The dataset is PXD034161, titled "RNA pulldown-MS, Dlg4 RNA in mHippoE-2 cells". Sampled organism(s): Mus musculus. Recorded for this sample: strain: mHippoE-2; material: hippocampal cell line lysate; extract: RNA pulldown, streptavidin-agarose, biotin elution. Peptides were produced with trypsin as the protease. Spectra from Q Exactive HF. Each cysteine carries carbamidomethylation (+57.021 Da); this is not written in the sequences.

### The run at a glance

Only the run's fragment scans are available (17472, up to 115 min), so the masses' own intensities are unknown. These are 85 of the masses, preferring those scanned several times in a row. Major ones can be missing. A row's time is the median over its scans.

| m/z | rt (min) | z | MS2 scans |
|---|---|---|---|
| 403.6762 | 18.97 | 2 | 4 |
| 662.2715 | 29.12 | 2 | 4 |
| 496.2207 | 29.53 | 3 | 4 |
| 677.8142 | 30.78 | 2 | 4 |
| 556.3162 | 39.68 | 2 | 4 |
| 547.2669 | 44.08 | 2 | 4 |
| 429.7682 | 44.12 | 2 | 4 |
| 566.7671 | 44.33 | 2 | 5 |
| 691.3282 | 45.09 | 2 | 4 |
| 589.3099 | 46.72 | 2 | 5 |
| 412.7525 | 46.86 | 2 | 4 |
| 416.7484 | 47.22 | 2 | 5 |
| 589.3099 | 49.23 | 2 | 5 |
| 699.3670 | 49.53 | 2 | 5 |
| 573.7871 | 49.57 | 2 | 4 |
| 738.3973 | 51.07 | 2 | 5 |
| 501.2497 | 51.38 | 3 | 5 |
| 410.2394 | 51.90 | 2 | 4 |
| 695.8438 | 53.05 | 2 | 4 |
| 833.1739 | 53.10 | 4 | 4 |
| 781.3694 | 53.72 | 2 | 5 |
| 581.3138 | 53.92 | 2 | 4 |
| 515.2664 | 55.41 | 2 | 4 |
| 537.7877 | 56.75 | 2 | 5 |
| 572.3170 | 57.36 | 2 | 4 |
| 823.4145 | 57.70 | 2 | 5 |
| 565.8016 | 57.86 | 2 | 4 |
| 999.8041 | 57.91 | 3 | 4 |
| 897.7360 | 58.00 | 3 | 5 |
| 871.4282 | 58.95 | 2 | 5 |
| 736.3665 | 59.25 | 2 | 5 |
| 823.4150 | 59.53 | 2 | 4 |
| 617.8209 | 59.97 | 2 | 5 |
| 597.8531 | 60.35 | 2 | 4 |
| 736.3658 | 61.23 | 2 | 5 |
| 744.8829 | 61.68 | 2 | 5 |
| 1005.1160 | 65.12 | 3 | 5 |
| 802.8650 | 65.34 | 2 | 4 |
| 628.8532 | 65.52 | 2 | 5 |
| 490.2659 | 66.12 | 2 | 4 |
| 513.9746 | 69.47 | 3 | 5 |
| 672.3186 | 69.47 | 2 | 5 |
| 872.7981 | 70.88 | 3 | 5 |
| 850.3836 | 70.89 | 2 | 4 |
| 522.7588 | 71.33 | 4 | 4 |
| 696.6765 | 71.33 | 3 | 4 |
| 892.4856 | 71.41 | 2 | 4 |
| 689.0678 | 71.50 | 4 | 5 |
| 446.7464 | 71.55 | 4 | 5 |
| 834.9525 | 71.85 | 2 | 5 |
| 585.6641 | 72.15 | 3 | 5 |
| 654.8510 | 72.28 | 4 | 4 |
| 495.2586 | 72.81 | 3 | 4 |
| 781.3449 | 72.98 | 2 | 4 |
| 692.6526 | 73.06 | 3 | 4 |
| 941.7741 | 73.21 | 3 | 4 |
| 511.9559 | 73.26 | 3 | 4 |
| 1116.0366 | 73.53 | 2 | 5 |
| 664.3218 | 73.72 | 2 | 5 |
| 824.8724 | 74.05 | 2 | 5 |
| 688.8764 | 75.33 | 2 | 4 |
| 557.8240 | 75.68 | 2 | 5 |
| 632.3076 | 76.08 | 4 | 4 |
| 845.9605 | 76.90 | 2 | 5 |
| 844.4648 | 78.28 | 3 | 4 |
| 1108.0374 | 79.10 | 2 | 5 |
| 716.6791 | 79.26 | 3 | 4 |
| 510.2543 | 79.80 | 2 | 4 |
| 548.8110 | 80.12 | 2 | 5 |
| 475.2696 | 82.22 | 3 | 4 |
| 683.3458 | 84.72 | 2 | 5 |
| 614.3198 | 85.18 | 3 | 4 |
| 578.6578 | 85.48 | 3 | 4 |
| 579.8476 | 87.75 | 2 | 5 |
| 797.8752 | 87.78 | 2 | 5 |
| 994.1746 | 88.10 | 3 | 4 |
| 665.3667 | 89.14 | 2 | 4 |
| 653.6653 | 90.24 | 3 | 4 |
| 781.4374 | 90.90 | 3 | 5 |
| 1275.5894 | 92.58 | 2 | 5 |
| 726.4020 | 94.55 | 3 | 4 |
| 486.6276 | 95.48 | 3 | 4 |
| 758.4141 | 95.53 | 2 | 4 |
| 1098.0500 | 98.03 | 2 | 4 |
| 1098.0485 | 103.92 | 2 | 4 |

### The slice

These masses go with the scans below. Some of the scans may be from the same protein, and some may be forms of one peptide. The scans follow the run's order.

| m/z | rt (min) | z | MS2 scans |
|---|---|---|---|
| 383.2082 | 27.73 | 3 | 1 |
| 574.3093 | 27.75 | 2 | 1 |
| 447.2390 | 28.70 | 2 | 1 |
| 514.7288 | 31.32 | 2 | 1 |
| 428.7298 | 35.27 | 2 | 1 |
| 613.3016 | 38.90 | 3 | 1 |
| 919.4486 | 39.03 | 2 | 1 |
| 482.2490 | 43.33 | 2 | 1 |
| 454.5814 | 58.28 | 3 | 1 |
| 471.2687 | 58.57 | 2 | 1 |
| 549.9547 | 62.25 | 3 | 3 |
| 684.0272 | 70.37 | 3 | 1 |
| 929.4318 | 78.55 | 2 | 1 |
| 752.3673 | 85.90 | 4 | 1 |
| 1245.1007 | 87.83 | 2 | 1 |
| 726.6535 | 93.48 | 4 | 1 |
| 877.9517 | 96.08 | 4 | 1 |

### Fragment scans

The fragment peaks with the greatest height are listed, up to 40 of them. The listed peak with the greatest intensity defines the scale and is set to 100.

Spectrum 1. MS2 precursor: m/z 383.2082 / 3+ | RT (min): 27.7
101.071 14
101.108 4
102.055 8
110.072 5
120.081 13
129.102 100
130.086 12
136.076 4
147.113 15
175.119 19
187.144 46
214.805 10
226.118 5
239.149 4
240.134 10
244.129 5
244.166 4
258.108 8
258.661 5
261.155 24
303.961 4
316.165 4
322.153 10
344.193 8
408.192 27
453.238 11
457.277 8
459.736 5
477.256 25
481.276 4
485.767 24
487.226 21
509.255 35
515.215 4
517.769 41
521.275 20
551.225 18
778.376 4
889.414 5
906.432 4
Rank 1: IKQEQLM[Oxidation]NK (near certain)
From: Small ribosomal subunit protein uS15m (Mrps15, Q9DC71)
Assignments:
101.071 14 imm. Q
101.108 4 imm. K
102.055 8 imm. E
110.072 5 n/a
120.081 13 n/a
129.102 100 y1-H2O
130.086 12 y1-NH3
136.076 4 n/a
147.113 15 y1
175.119 19 n/a
187.144 46 n/a
214.805 10 n/a
226.118 5 n/a
239.149 4 n/a
240.134 10 n/a
244.129 5 y2-NH3
244.166 4 n/a
258.108 8 n/a
258.661 5 n/a
261.155 24 y2
303.961 4 n/a
316.165 4 n/a
322.153 10 n/a
344.193 8 y3-CH4SO
408.192 27 y3
453.238 11 n/a
457.277 8 y4-CH4SO
459.736 5 n/a
477.256 25 n/a
481.276 4 b4-H2O
485.767 24 y8-CH4SO^2
487.226 21 n/a
509.255 35 y8-NH3^2
515.215 4 n/a
517.769 41 y8^2
521.275 20 y4
551.225 18 n/a
778.376 4 y6
889.414 5 y7-NH3
906.432 4 y7

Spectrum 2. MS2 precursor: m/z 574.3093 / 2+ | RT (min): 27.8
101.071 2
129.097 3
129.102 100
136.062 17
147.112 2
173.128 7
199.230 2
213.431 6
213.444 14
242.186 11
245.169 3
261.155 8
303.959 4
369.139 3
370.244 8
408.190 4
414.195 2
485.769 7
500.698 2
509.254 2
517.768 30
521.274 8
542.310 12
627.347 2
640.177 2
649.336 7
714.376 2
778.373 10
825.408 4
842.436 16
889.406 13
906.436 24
The same neutral mass as scan 1, in a different charge state and at about the same time. The peaks in common include that scan's y1, y2, y3, y4, y6, y7 and y8^2.
Rank 1: IKQEQLM[Oxidation]NK (near certain)
From: Small ribosomal subunit protein uS15m (Mrps15, Q9DC71)
Assignments:
101.071 2 imm. Q
129.097 3 n/a
129.102 100 y1-H2O
136.062 17 n/a
147.112 2 y1
173.128 7 n/a
199.230 2 n/a
213.431 6 n/a
213.444 14 n/a
242.186 11 b2
245.169 3 n/a
261.155 8 y2
303.959 4 n/a
369.139 3 n/a
370.244 8 b3
408.190 4 y3
414.195 2 n/a
485.769 7 y8-CH4SO^2
500.698 2 n/a
509.254 2 y8-NH3^2
517.768 30 y8^2
521.274 8 y4
542.310 12 precursor-CH4SO^2
627.347 2 b5
640.177 2 n/a
649.336 7 y5
714.376 2 y6-CH4SO
778.373 10 y6
825.408 4 n/a
842.436 16 y7-CH4SO
889.406 13 y7-NH3
906.436 24 y7

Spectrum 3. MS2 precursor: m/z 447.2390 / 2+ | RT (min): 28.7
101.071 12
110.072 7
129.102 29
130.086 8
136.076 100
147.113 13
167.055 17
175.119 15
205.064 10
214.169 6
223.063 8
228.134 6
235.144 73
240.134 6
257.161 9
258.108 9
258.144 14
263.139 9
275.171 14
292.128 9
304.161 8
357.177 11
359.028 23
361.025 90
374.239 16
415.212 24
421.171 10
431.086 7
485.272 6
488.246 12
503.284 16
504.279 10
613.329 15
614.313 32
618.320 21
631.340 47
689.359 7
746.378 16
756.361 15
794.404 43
Rank 1: VYQEVQK (near certain)
From: Small ribosomal subunit protein uS15m (Mrps15, Q9DC71)
Assignments:
101.071 12 imm. Q
110.072 7 n/a
129.102 29 y1-H2O
130.086 8 y1-NH3
136.076 100 imm. Y
147.113 13 y1
167.055 17 n/a
175.119 15 n/a
205.064 10 n/a
214.169 6 n/a
223.063 8 n/a
228.134 6 int(VQ)
235.144 73 a2
240.134 6 n/a
257.161 9 y2-H2O
258.108 9 int(QE)
258.144 14 y2-NH3
263.139 9 b2
275.171 14 y2
292.128 9 int(YQ)
304.161 8 n/a
357.177 11 int(QEV)
359.028 23 n/a
361.025 90 n/a
374.239 16 y3
415.212 24 n/a
421.171 10 int(YQE)
431.086 7 n/a
485.272 6 y4-H2O
488.246 12 n/a
503.284 16 y4
504.279 10 n/a
613.329 15 y5-H2O
614.313 32 y5-NH3
618.320 21 n/a
631.340 47 y5
689.359 7 n/a
746.378 16 n/a
756.361 15 n/a
794.404 43 y6
Apparently also in the isolation window: M[Oxidation]GANSLER (2+), giving y1 175.119, b2 205.064, y2 304.161, y4 504.279, y5 618.320, y6 689.359, y7 746.378

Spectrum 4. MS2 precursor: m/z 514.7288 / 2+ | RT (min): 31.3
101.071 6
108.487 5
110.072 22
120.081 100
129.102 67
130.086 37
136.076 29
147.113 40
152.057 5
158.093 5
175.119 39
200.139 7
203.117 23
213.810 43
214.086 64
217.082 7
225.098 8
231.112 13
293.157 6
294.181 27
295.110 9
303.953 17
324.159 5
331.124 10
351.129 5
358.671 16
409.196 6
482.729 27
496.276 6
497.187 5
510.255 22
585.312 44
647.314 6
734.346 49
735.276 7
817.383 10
Rank 1: FM[Oxidation]SHSEFK (near certain)
From: Stalled ribosome sensor GCN1 (Gcn1, E9PVA8)
Assignments:
101.071 6 n/a
108.487 5 n/a
110.072 22 imm. H
120.081 100 imm. F
129.102 67 y1-H2O
130.086 37 y1-NH3
136.076 29 n/a
147.113 40 y1
152.057 5 n/a
158.093 5 n/a
175.119 39 n/a
200.139 7 n/a
203.117 23 n/a
213.810 43 n/a
214.086 64 n/a
217.082 7 int(SE)
225.098 8 int(SH)
231.112 13 b2-CH4SO
293.157 6 n/a
294.181 27 y2
295.110 9 b2
303.953 17 n/a
324.159 5 y5^2
331.124 10 n/a
351.129 5 n/a
358.671 16 y6-H2O^2
409.196 6 n/a
482.729 27 precursor-CH4SO^2
496.276 6 n/a
497.187 5 n/a
510.255 22 y4
585.312 44 n/a
647.314 6 y5
734.346 49 y6
735.276 7 b6
817.383 10 y7-CH4SO

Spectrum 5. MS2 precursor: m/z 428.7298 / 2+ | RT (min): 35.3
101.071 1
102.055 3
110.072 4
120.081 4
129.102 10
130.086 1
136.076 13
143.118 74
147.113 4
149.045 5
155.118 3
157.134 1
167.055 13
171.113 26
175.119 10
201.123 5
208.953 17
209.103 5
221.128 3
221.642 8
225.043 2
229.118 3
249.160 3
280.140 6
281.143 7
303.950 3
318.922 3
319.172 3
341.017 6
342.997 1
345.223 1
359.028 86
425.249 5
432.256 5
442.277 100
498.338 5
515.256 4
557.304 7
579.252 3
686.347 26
Rank 1: AVEDPGIR (near certain)
From: Stalled ribosome sensor GCN1 (Gcn1, E9PVA8)
Assignments:
101.071 1 n/a
102.055 3 imm. E
110.072 4 n/a
120.081 4 n/a
129.102 10 n/a
130.086 1 n/a
136.076 13 n/a
143.118 74 a2
147.113 4 n/a
149.045 5 n/a
155.118 3 n/a
157.134 1 n/a
167.055 13 n/a
171.113 26 b2
175.119 10 y1
201.123 5 int(VE-CO)
208.953 17 n/a
209.103 5 n/a
221.128 3 n/a
221.642 8 y4^2
225.043 2 n/a
229.118 3 int(VE)
249.160 3 n/a
280.140 6 n/a
281.143 7 n/a
303.950 3 n/a
318.922 3 n/a
319.172 3 n/a
341.017 6 n/a
342.997 1 n/a
345.223 1 y3
359.028 86 n/a
425.249 5 y4-NH3
432.256 5 n/a
442.277 100 y4
498.338 5 n/a
515.256 4 n/a
557.304 7 y5
579.252 3 n/a
686.347 26 y6

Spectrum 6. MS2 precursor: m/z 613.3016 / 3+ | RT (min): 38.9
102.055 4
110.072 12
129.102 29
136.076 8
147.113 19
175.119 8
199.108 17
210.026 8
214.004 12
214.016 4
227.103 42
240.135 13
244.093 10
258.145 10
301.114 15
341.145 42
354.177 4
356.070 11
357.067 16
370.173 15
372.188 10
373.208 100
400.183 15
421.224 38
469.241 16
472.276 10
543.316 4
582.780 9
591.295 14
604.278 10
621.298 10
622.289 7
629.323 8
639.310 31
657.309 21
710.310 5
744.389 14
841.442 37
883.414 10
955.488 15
Rank 1: EKNEGVPENPSNAVPEK (near certain)
From: Small ribosomal subunit protein uS15m (Mrps15, Q9DC71)
Assignments:
102.055 4 a1
110.072 12 n/a
129.102 29 y1-H2O
136.076 8 n/a
147.113 19 y1
175.119 8 n/a
199.108 17 int(PE-CO)
210.026 8 n/a
214.004 12 n/a
214.016 4 n/a
227.103 42 int(PE)
240.135 13 b2-H2O
244.093 10 int(NE)
258.145 10 b2
301.114 15 int(NEG)
341.145 42 int(PEN)
354.177 4 b3-H2O
356.070 11 n/a
357.067 16 n/a
370.173 15 int(PSNA)
372.188 10 b3
373.208 100 y3
400.183 15 int(NEGV)
421.224 38 y8^2
469.241 16 y9-H2O^2
472.276 10 y4
543.316 4 y5
582.780 9 y11-NH3^2
591.295 14 y11^2
604.278 10 n/a
621.298 10 n/a
622.289 7 n/a
629.323 8 n/a
639.310 31 b6-H2O
657.309 21 n/a
710.310 5 n/a
744.389 14 y7
841.442 37 y8
883.414 10 b8
955.488 15 y9

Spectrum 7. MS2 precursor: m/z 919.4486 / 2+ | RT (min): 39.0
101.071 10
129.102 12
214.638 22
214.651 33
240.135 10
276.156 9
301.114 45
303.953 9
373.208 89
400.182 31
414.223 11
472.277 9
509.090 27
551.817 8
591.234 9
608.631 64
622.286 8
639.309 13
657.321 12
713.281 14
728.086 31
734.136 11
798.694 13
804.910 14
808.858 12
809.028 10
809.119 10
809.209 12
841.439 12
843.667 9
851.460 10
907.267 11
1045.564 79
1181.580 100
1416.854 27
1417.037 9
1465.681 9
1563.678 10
The same neutral mass as scan 6, in a different charge state and at about the same time. Recurring here: scan 6's y3, y4 and y8.
Rank 1: EKNEGVPENPSNAVPEK (very likely)
From: Small ribosomal subunit protein uS15m (Mrps15, Q9DC71)
Assignments:
101.071 10 n/a
129.102 12 y1-H2O
214.638 22 n/a
214.651 33 n/a
240.135 10 b2-H2O
276.156 9 y2
301.114 45 int(NEG)
303.953 9 n/a
373.208 89 y3
400.182 31 int(NEGV)
414.223 11 n/a
472.277 9 y4
509.090 27 n/a
551.817 8 n/a
591.234 9 n/a
608.631 64 n/a
622.286 8 n/a
639.309 13 b6-H2O
657.321 12 b6
713.281 14 n/a
728.086 31 n/a
734.136 11 n/a
798.694 13 n/a
804.910 14 n/a
808.858 12 n/a
809.028 10 n/a
809.119 10 n/a
809.209 12 n/a
841.439 12 y8
843.667 9 n/a
851.460 10 n/a
907.267 11 n/a
1045.564 79 n/a
1181.580 100 y11
1416.854 27 n/a
1417.037 9 n/a
1465.681 9 b14
1563.678 10 n/a

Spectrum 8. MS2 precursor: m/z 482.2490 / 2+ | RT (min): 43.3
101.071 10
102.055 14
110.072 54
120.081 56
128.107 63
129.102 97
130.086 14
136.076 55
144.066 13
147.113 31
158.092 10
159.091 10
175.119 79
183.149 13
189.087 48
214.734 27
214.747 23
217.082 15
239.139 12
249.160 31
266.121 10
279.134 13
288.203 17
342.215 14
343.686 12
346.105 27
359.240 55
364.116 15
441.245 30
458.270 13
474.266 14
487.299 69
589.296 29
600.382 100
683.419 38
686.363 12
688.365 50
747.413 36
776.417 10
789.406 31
Rank 1: DTM[Oxidation]LQALR (near certain)
From: Stalled ribosome sensor GCN1 (Gcn1, E9PVA8)
Assignments:
101.071 10 imm. Q
102.055 14 n/a
110.072 54 n/a
120.081 56 n/a
128.107 63 n/a
129.102 97 n/a
130.086 14 n/a
136.076 55 n/a
144.066 13 n/a
147.113 31 n/a
158.092 10 y1-NH3
159.091 10 n/a
175.119 79 y1
183.149 13 n/a
189.087 48 a2
214.734 27 n/a
214.747 23 n/a
217.082 15 b2
239.139 12 n/a
249.160 31 n/a
266.121 10 n/a
279.134 13 n/a
288.203 17 y2
342.215 14 y3-NH3
343.686 12 n/a
346.105 27 b3-H2O
359.240 55 y3
364.116 15 b3
441.245 30 n/a
458.270 13 n/a
474.266 14 n/a
487.299 69 y4
589.296 29 n/a
600.382 100 y5
683.419 38 y6-CH4SO
686.363 12 n/a
688.365 50 n/a
747.413 36 y6
776.417 10 n/a
789.406 31 n/a

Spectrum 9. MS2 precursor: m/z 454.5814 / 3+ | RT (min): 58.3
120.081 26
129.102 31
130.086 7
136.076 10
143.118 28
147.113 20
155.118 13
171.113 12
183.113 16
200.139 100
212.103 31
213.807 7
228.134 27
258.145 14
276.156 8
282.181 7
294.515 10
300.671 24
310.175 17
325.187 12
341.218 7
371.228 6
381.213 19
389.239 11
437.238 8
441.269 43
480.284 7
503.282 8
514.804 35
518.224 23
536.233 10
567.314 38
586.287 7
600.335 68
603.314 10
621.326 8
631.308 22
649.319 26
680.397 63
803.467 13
Rank 1: EYKDIIPNIEK (near certain)
From: Small ribosomal subunit protein uS15m (Mrps15, Q9DC71)
Assignments:
120.081 26 n/a
129.102 31 y1-H2O
130.086 7 y1-NH3
136.076 10 imm. Y
143.118 28 n/a
147.113 20 y1
155.118 13 n/a
171.113 12 n/a
183.113 16 n/a
200.139 100 n/a
212.103 31 n/a
213.807 7 n/a
228.134 27 n/a
258.145 14 y2-H2O
276.156 8 y2
282.181 7 n/a
294.515 10 n/a
300.671 24 y5^2
310.175 17 n/a
325.187 12 int(IPN)
341.218 7 n/a
371.228 6 y3-H2O
381.213 19 n/a
389.239 11 y3
437.238 8 n/a
441.269 43 n/a
480.284 7 n/a
503.282 8 y4
514.804 35 n/a
518.224 23 b4-H2O
536.233 10 b4
567.314 38 n/a
586.287 7 n/a
600.335 68 y5
603.314 10 n/a
621.326 8 a5
631.308 22 b5-H2O
649.319 26 b5
680.397 63 n/a
803.467 13 n/a

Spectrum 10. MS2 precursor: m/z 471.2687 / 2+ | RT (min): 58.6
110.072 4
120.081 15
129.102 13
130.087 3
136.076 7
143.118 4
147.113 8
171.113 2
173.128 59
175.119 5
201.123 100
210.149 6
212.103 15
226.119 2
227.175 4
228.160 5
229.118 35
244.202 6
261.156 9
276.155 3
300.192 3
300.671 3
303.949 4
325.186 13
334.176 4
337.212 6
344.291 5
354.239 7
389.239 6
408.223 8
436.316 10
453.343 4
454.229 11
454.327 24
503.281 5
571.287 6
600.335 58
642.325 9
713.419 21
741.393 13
Against scan 9, the neutral mass is about 420.20 Da lighter. Recurring here: scan 9's y1, y2, y3, y4, y5 and y5^2. Shifted by that mass: scan 9's b5 to 229.118 (b2 here).
Rank 1: DIIPNIEK (near certain)
From: Small ribosomal subunit protein uS15m (Mrps15, Q9DC71)
Assignments:
110.072 4 n/a
120.081 15 n/a
129.102 13 y1-H2O
130.087 3 y1-NH3
136.076 7 n/a
143.118 4 n/a
147.113 8 y1
171.113 2 n/a
173.128 59 n/a
175.119 5 n/a
201.123 100 a2
210.149 6 n/a
212.103 15 int(PN)
226.119 2 n/a
227.175 4 int(II)
228.160 5 n/a
229.118 35 b2
244.202 6 n/a
261.156 9 n/a
276.155 3 y2
300.192 3 n/a
300.671 3 y5^2
303.949 4 n/a
325.186 13 int(IPN)
334.176 4 n/a
337.212 6 n/a
344.291 5 n/a
354.239 7 n/a
389.239 6 y3
408.223 8 n/a
436.316 10 n/a
453.343 4 n/a
454.229 11 int(PNIE)
454.327 24 n/a
503.281 5 y4
571.287 6 n/a
600.335 58 y5
642.325 9 n/a
713.419 21 y6
741.393 13 n/a
Apparently also in the isolation window: SIVAYFNK (2+), giving y2 261.156, b3 300.192, y3 408.223, y4 571.287, y5 642.325, y6 741.393

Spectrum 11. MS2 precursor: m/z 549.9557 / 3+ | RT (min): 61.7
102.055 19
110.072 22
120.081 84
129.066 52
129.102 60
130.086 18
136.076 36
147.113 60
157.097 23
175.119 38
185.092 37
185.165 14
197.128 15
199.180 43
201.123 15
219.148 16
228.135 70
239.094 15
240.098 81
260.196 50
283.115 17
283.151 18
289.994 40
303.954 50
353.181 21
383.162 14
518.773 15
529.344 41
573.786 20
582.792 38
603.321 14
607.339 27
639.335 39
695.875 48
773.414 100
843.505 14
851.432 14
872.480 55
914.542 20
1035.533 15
Rank 1: EQIIEM[Oxidation]ELKEEIK (near certain)
From: Stalled ribosome sensor GCN1 (Gcn1, E9PVA8)
Assignments:
102.055 19 a1
110.072 22 n/a
120.081 84 n/a
129.066 52 n/a
129.102 60 y1-H2O
130.086 18 y1-NH3
136.076 36 n/a
147.113 60 y1
157.097 23 n/a
175.119 38 n/a
185.092 37 n/a
185.165 14 n/a
197.128 15 n/a
199.180 43 n/a
201.123 15 n/a
219.148 16 n/a
228.135 70 n/a
239.094 15 n/a
240.098 81 b2-H2O
260.196 50 y2
283.115 17 n/a
283.151 18 n/a
289.994 40 n/a
303.954 50 n/a
353.181 21 b3-H2O
383.162 14 n/a
518.773 15 n/a
529.344 41 n/a
573.786 20 y9-H2O^2
582.792 38 y9^2
603.321 14 n/a
607.339 27 y10-CH4SO^2
639.335 39 y10^2
695.875 48 y11^2
773.414 100 n/a
843.505 14 n/a
851.432 14 n/a
872.480 55 n/a
914.542 20 n/a
1035.533 15 y8

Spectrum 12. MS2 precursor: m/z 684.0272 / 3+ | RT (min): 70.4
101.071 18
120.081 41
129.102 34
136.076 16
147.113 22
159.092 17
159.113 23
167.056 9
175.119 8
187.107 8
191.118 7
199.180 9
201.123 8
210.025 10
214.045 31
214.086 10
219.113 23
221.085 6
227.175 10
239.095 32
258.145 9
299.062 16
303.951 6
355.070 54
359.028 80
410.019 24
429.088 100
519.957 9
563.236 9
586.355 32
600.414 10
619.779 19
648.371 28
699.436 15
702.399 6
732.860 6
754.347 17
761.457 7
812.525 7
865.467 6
Rank 1: FM[Oxidation]SHSEFKDLILPTIQK (very likely)
From: Stalled ribosome sensor GCN1 (Gcn1, E9PVA8)
Assignments:
101.071 18 imm. Q
120.081 41 imm. F
129.102 34 y1-H2O
136.076 16 n/a
147.113 22 y1
159.092 17 n/a
159.113 23 n/a
167.056 9 n/a
175.119 8 n/a
187.107 8 n/a
191.118 7 n/a
199.180 9 n/a
201.123 8 n/a
210.025 10 n/a
214.045 31 n/a
214.086 10 n/a
219.113 23 n/a
221.085 6 n/a
227.175 10 n/a
239.095 32 n/a
258.145 9 y2-NH3
299.062 16 n/a
303.951 6 n/a
355.070 54 n/a
359.028 80 n/a
410.019 24 n/a
429.088 100 n/a
519.957 9 n/a
563.236 9 b9^2
586.355 32 y5
600.414 10 n/a
619.779 19 b10^2
648.371 28 n/a
699.436 15 y6
702.399 6 n/a
732.860 6 b12^2
754.347 17 n/a
761.457 7 n/a
812.525 7 y7
865.467 6 n/a

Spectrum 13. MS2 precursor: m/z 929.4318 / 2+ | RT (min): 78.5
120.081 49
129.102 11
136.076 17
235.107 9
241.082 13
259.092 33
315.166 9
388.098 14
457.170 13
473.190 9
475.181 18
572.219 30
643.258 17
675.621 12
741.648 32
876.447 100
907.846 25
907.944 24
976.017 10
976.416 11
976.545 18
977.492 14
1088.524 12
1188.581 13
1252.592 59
Rank 1: EEFSIM[Oxidation]QTPAGELFDK (very likely)
From: Stalled ribosome sensor GCN1 (Gcn1, E9PVA8)
Assignments:
120.081 49 imm. F
129.102 11 y1-H2O
136.076 17 n/a
235.107 9 int(FS)
241.082 13 b2-H2O
259.092 33 b2
315.166 9 n/a
388.098 14 n/a
457.170 13 n/a
473.190 9 n/a
475.181 18 b4-H2O
572.219 30 n/a
643.258 17 n/a
675.621 12 n/a
741.648 32 n/a
876.447 100 y8
907.846 25 n/a
907.944 24 n/a
976.017 10 n/a
976.416 11 n/a
976.545 18 n/a
977.492 14 y9
1088.524 12 y10-NH3
1188.581 13 n/a
1252.592 59 y11

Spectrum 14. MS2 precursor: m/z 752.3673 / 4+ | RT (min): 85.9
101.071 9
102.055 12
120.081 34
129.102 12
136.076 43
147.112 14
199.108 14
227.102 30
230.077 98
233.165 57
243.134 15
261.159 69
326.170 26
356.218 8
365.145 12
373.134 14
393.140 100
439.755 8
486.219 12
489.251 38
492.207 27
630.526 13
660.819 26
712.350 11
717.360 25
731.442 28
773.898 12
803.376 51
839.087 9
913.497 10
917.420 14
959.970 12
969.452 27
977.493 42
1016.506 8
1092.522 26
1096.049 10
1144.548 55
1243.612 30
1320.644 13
Rank 1: DNYVPEVSALDQEIIEVDPDTKEM[Oxidation]LK (very likely)
From: Small ribosomal subunit protein eS17 (Rps17, P63276)
Assignments:
101.071 9 imm. Q
102.055 12 imm. E
120.081 34 n/a
129.102 12 y1-H2O
136.076 43 imm. Y
147.112 14 y1
199.108 14 int(PE-CO)
227.102 30 int(PE)
230.077 98 b2
233.165 57 n/a
243.134 15 int(EI)
261.159 69 n/a
326.170 26 int(VPE)
356.218 8 int(EII)
365.145 12 a3
373.134 14 int(DQE)
393.140 100 b3
439.755 8 n/a
486.219 12 int(LDQE)
489.251 38 y8^2
492.207 27 b4
630.526 13 n/a
660.819 26 y11^2
712.350 11 n/a
717.360 25 y12^2
731.442 28 n/a
773.898 12 y13^2
803.376 51 n/a
839.087 9 y22^3
913.497 10 y8-CH4SO
917.420 14 n/a
959.970 12 y16^2
969.452 27 n/a
977.493 42 y8
1016.506 8 y17^2
1092.522 26 y9
1096.049 10 n/a
1144.548 55 n/a
1243.612 30 n/a
1320.644 13 n/a

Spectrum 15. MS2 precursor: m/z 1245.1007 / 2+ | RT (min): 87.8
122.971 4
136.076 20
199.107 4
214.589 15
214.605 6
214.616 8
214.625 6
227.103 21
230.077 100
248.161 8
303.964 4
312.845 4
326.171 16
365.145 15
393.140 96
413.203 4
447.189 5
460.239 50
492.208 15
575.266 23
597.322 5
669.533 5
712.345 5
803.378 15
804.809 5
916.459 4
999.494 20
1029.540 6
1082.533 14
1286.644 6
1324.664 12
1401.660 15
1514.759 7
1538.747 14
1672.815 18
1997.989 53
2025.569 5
Against scan 14, this peptide measures about 517.25 Da lighter. The peaks in common include scan 14's b2, b3 and b4. Shifted by that mass: scan 14's y8 to 460.239 (y4 here), y9 to 575.266 (y5 here).
Rank 1: DNYVPEVSALDQEIIEVDPDTK (near certain)
From: Small ribosomal subunit protein eS17 (Rps17, P63276)
Assignments:
122.971 4 n/a
136.076 20 imm. Y
199.107 4 int(PE-CO)
214.589 15 n/a
214.605 6 n/a
214.616 8 n/a
214.625 6 n/a
227.103 21 int(PE)
230.077 100 b2
248.161 8 y2
303.964 4 n/a
312.845 4 n/a
326.171 16 int(VPE)
365.145 15 a3
393.140 96 b3
413.203 4 int(PEVS)
447.189 5 n/a
460.239 50 y4
492.208 15 b4
575.266 23 y5
597.322 5 int(PEVSAL)
669.533 5 n/a
712.345 5 n/a
803.378 15 y7
804.809 5 n/a
916.459 4 y8
999.494 20 y18^2
1029.540 6 y9
1082.533 14 n/a
1286.644 6 y11
1324.664 12 n/a
1401.660 15 y12
1514.759 7 y13
1538.747 14 n/a
1672.815 18 y15
1997.989 53 y18
2025.569 5 n/a

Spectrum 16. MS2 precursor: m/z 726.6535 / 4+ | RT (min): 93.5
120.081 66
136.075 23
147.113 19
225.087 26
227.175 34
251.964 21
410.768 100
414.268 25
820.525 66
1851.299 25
Rank 1: LIAALSTPSQQVQESVASCLPPLVPAVK (toss-up)
From: Stalled ribosome sensor GCN1 (Gcn1, E9PVA8), if the peptide is right
Assignments:
120.081 66 n/a
136.075 23 n/a
147.113 19 y1
225.087 26 n/a
227.175 34 b2
251.964 21 n/a
410.768 100 y8^2
414.268 25 y4
820.525 66 y8
1851.299 25 n/a

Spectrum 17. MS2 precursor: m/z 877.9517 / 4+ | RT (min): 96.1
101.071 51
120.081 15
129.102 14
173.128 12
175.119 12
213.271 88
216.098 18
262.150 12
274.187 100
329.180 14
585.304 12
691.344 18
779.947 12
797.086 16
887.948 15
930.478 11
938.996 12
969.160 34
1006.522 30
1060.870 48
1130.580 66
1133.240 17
Rank 1: LSQYLDSSQVKPLFQFFVPDALNDRNPDVR (very likely)
From: Stalled ribosome sensor GCN1 (Gcn1, E9PVA8)
Assignments:
101.071 51 imm. Q
120.081 15 imm. F
129.102 14 n/a
173.128 12 a2
175.119 12 y1
213.271 88 n/a
216.098 18 int(SQ)
262.150 12 n/a
274.187 100 y2
329.180 14 b3
585.304 12 y10^2
691.344 18 y12^2
779.947 12 n/a
797.086 16 n/a
887.948 15 y15^2
930.478 11 y24^3
938.996 12 n/a
969.160 34 n/a
1006.522 30 y26^3
1060.870 48 y27^3
1130.580 66 y19^2
1133.240 17 n/a

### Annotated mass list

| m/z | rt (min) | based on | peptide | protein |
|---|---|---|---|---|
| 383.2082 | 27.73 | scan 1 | IKQEQLM[Oxidation]NK | Mrps15 |
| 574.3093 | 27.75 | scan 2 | IKQEQLM[Oxidation]NK | Mrps15 |
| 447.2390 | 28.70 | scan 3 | VYQEVQK | Mrps15 |
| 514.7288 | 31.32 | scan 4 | FM[Oxidation]SHSEFK | Gcn1 |
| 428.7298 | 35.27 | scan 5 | AVEDPGIR | Gcn1 |
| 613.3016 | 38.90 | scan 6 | EKNEGVPENPSNAVPEK | Mrps15 |
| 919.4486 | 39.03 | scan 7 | EKNEGVPENPSNAVPEK | Mrps15 |
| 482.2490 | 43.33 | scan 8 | DTM[Oxidation]LQALR | Gcn1 |
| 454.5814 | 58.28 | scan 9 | EYKDIIPNIEK | Mrps15 |
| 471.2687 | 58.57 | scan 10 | DIIPNIEK | Mrps15 |
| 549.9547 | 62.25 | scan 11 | EQIIEM[Oxidation]ELKEEIK | Gcn1 |
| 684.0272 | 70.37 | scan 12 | FM[Oxidation]SHSEFKDLILPTIQK | Gcn1 |
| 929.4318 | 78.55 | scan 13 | EEFSIM[Oxidation]QTPAGELFDK | Gcn1 |
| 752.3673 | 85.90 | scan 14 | DNYVPEVSALDQEIIEVDPDTKEM[Oxidation]LK | Rps17 |
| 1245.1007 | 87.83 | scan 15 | DNYVPEVSALDQEIIEVDPDTK | Rps17 |
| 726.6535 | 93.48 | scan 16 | LIAALSTPSQQVQESVASCLPPLVPAVK (uncertain) | Gcn1, if the peptide is right |
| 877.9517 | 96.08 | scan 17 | LSQYLDSSQVKPLFQFFVPDALNDRNPDVR | Gcn1 |

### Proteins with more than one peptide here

- Scans 1, 2, 3, 6, 7, 9 and 10: 5 peptides of Small ribosomal subunit protein uS15m (Mrps15, Q9DC71). These scans cover residues 75-85, 107-115, 214-220 and 238-254 of its 258 residues.
- Scans 4, 5, 8, 11, 12, 13 and 17: 7 peptides of Stalled ribosome sensor GCN1 (Gcn1, E9PVA8). These scans cover residues 252-268, 761-776, 803-815, 1244-1273 and 2394-2409 of its 2671 residues. Scan 16 may belong here too.
- Scans 14 and 15: 2 peptides of Small ribosomal subunit protein eS17 (Rps17, P63276). These scans cover residues 82-107 of its 135 residues.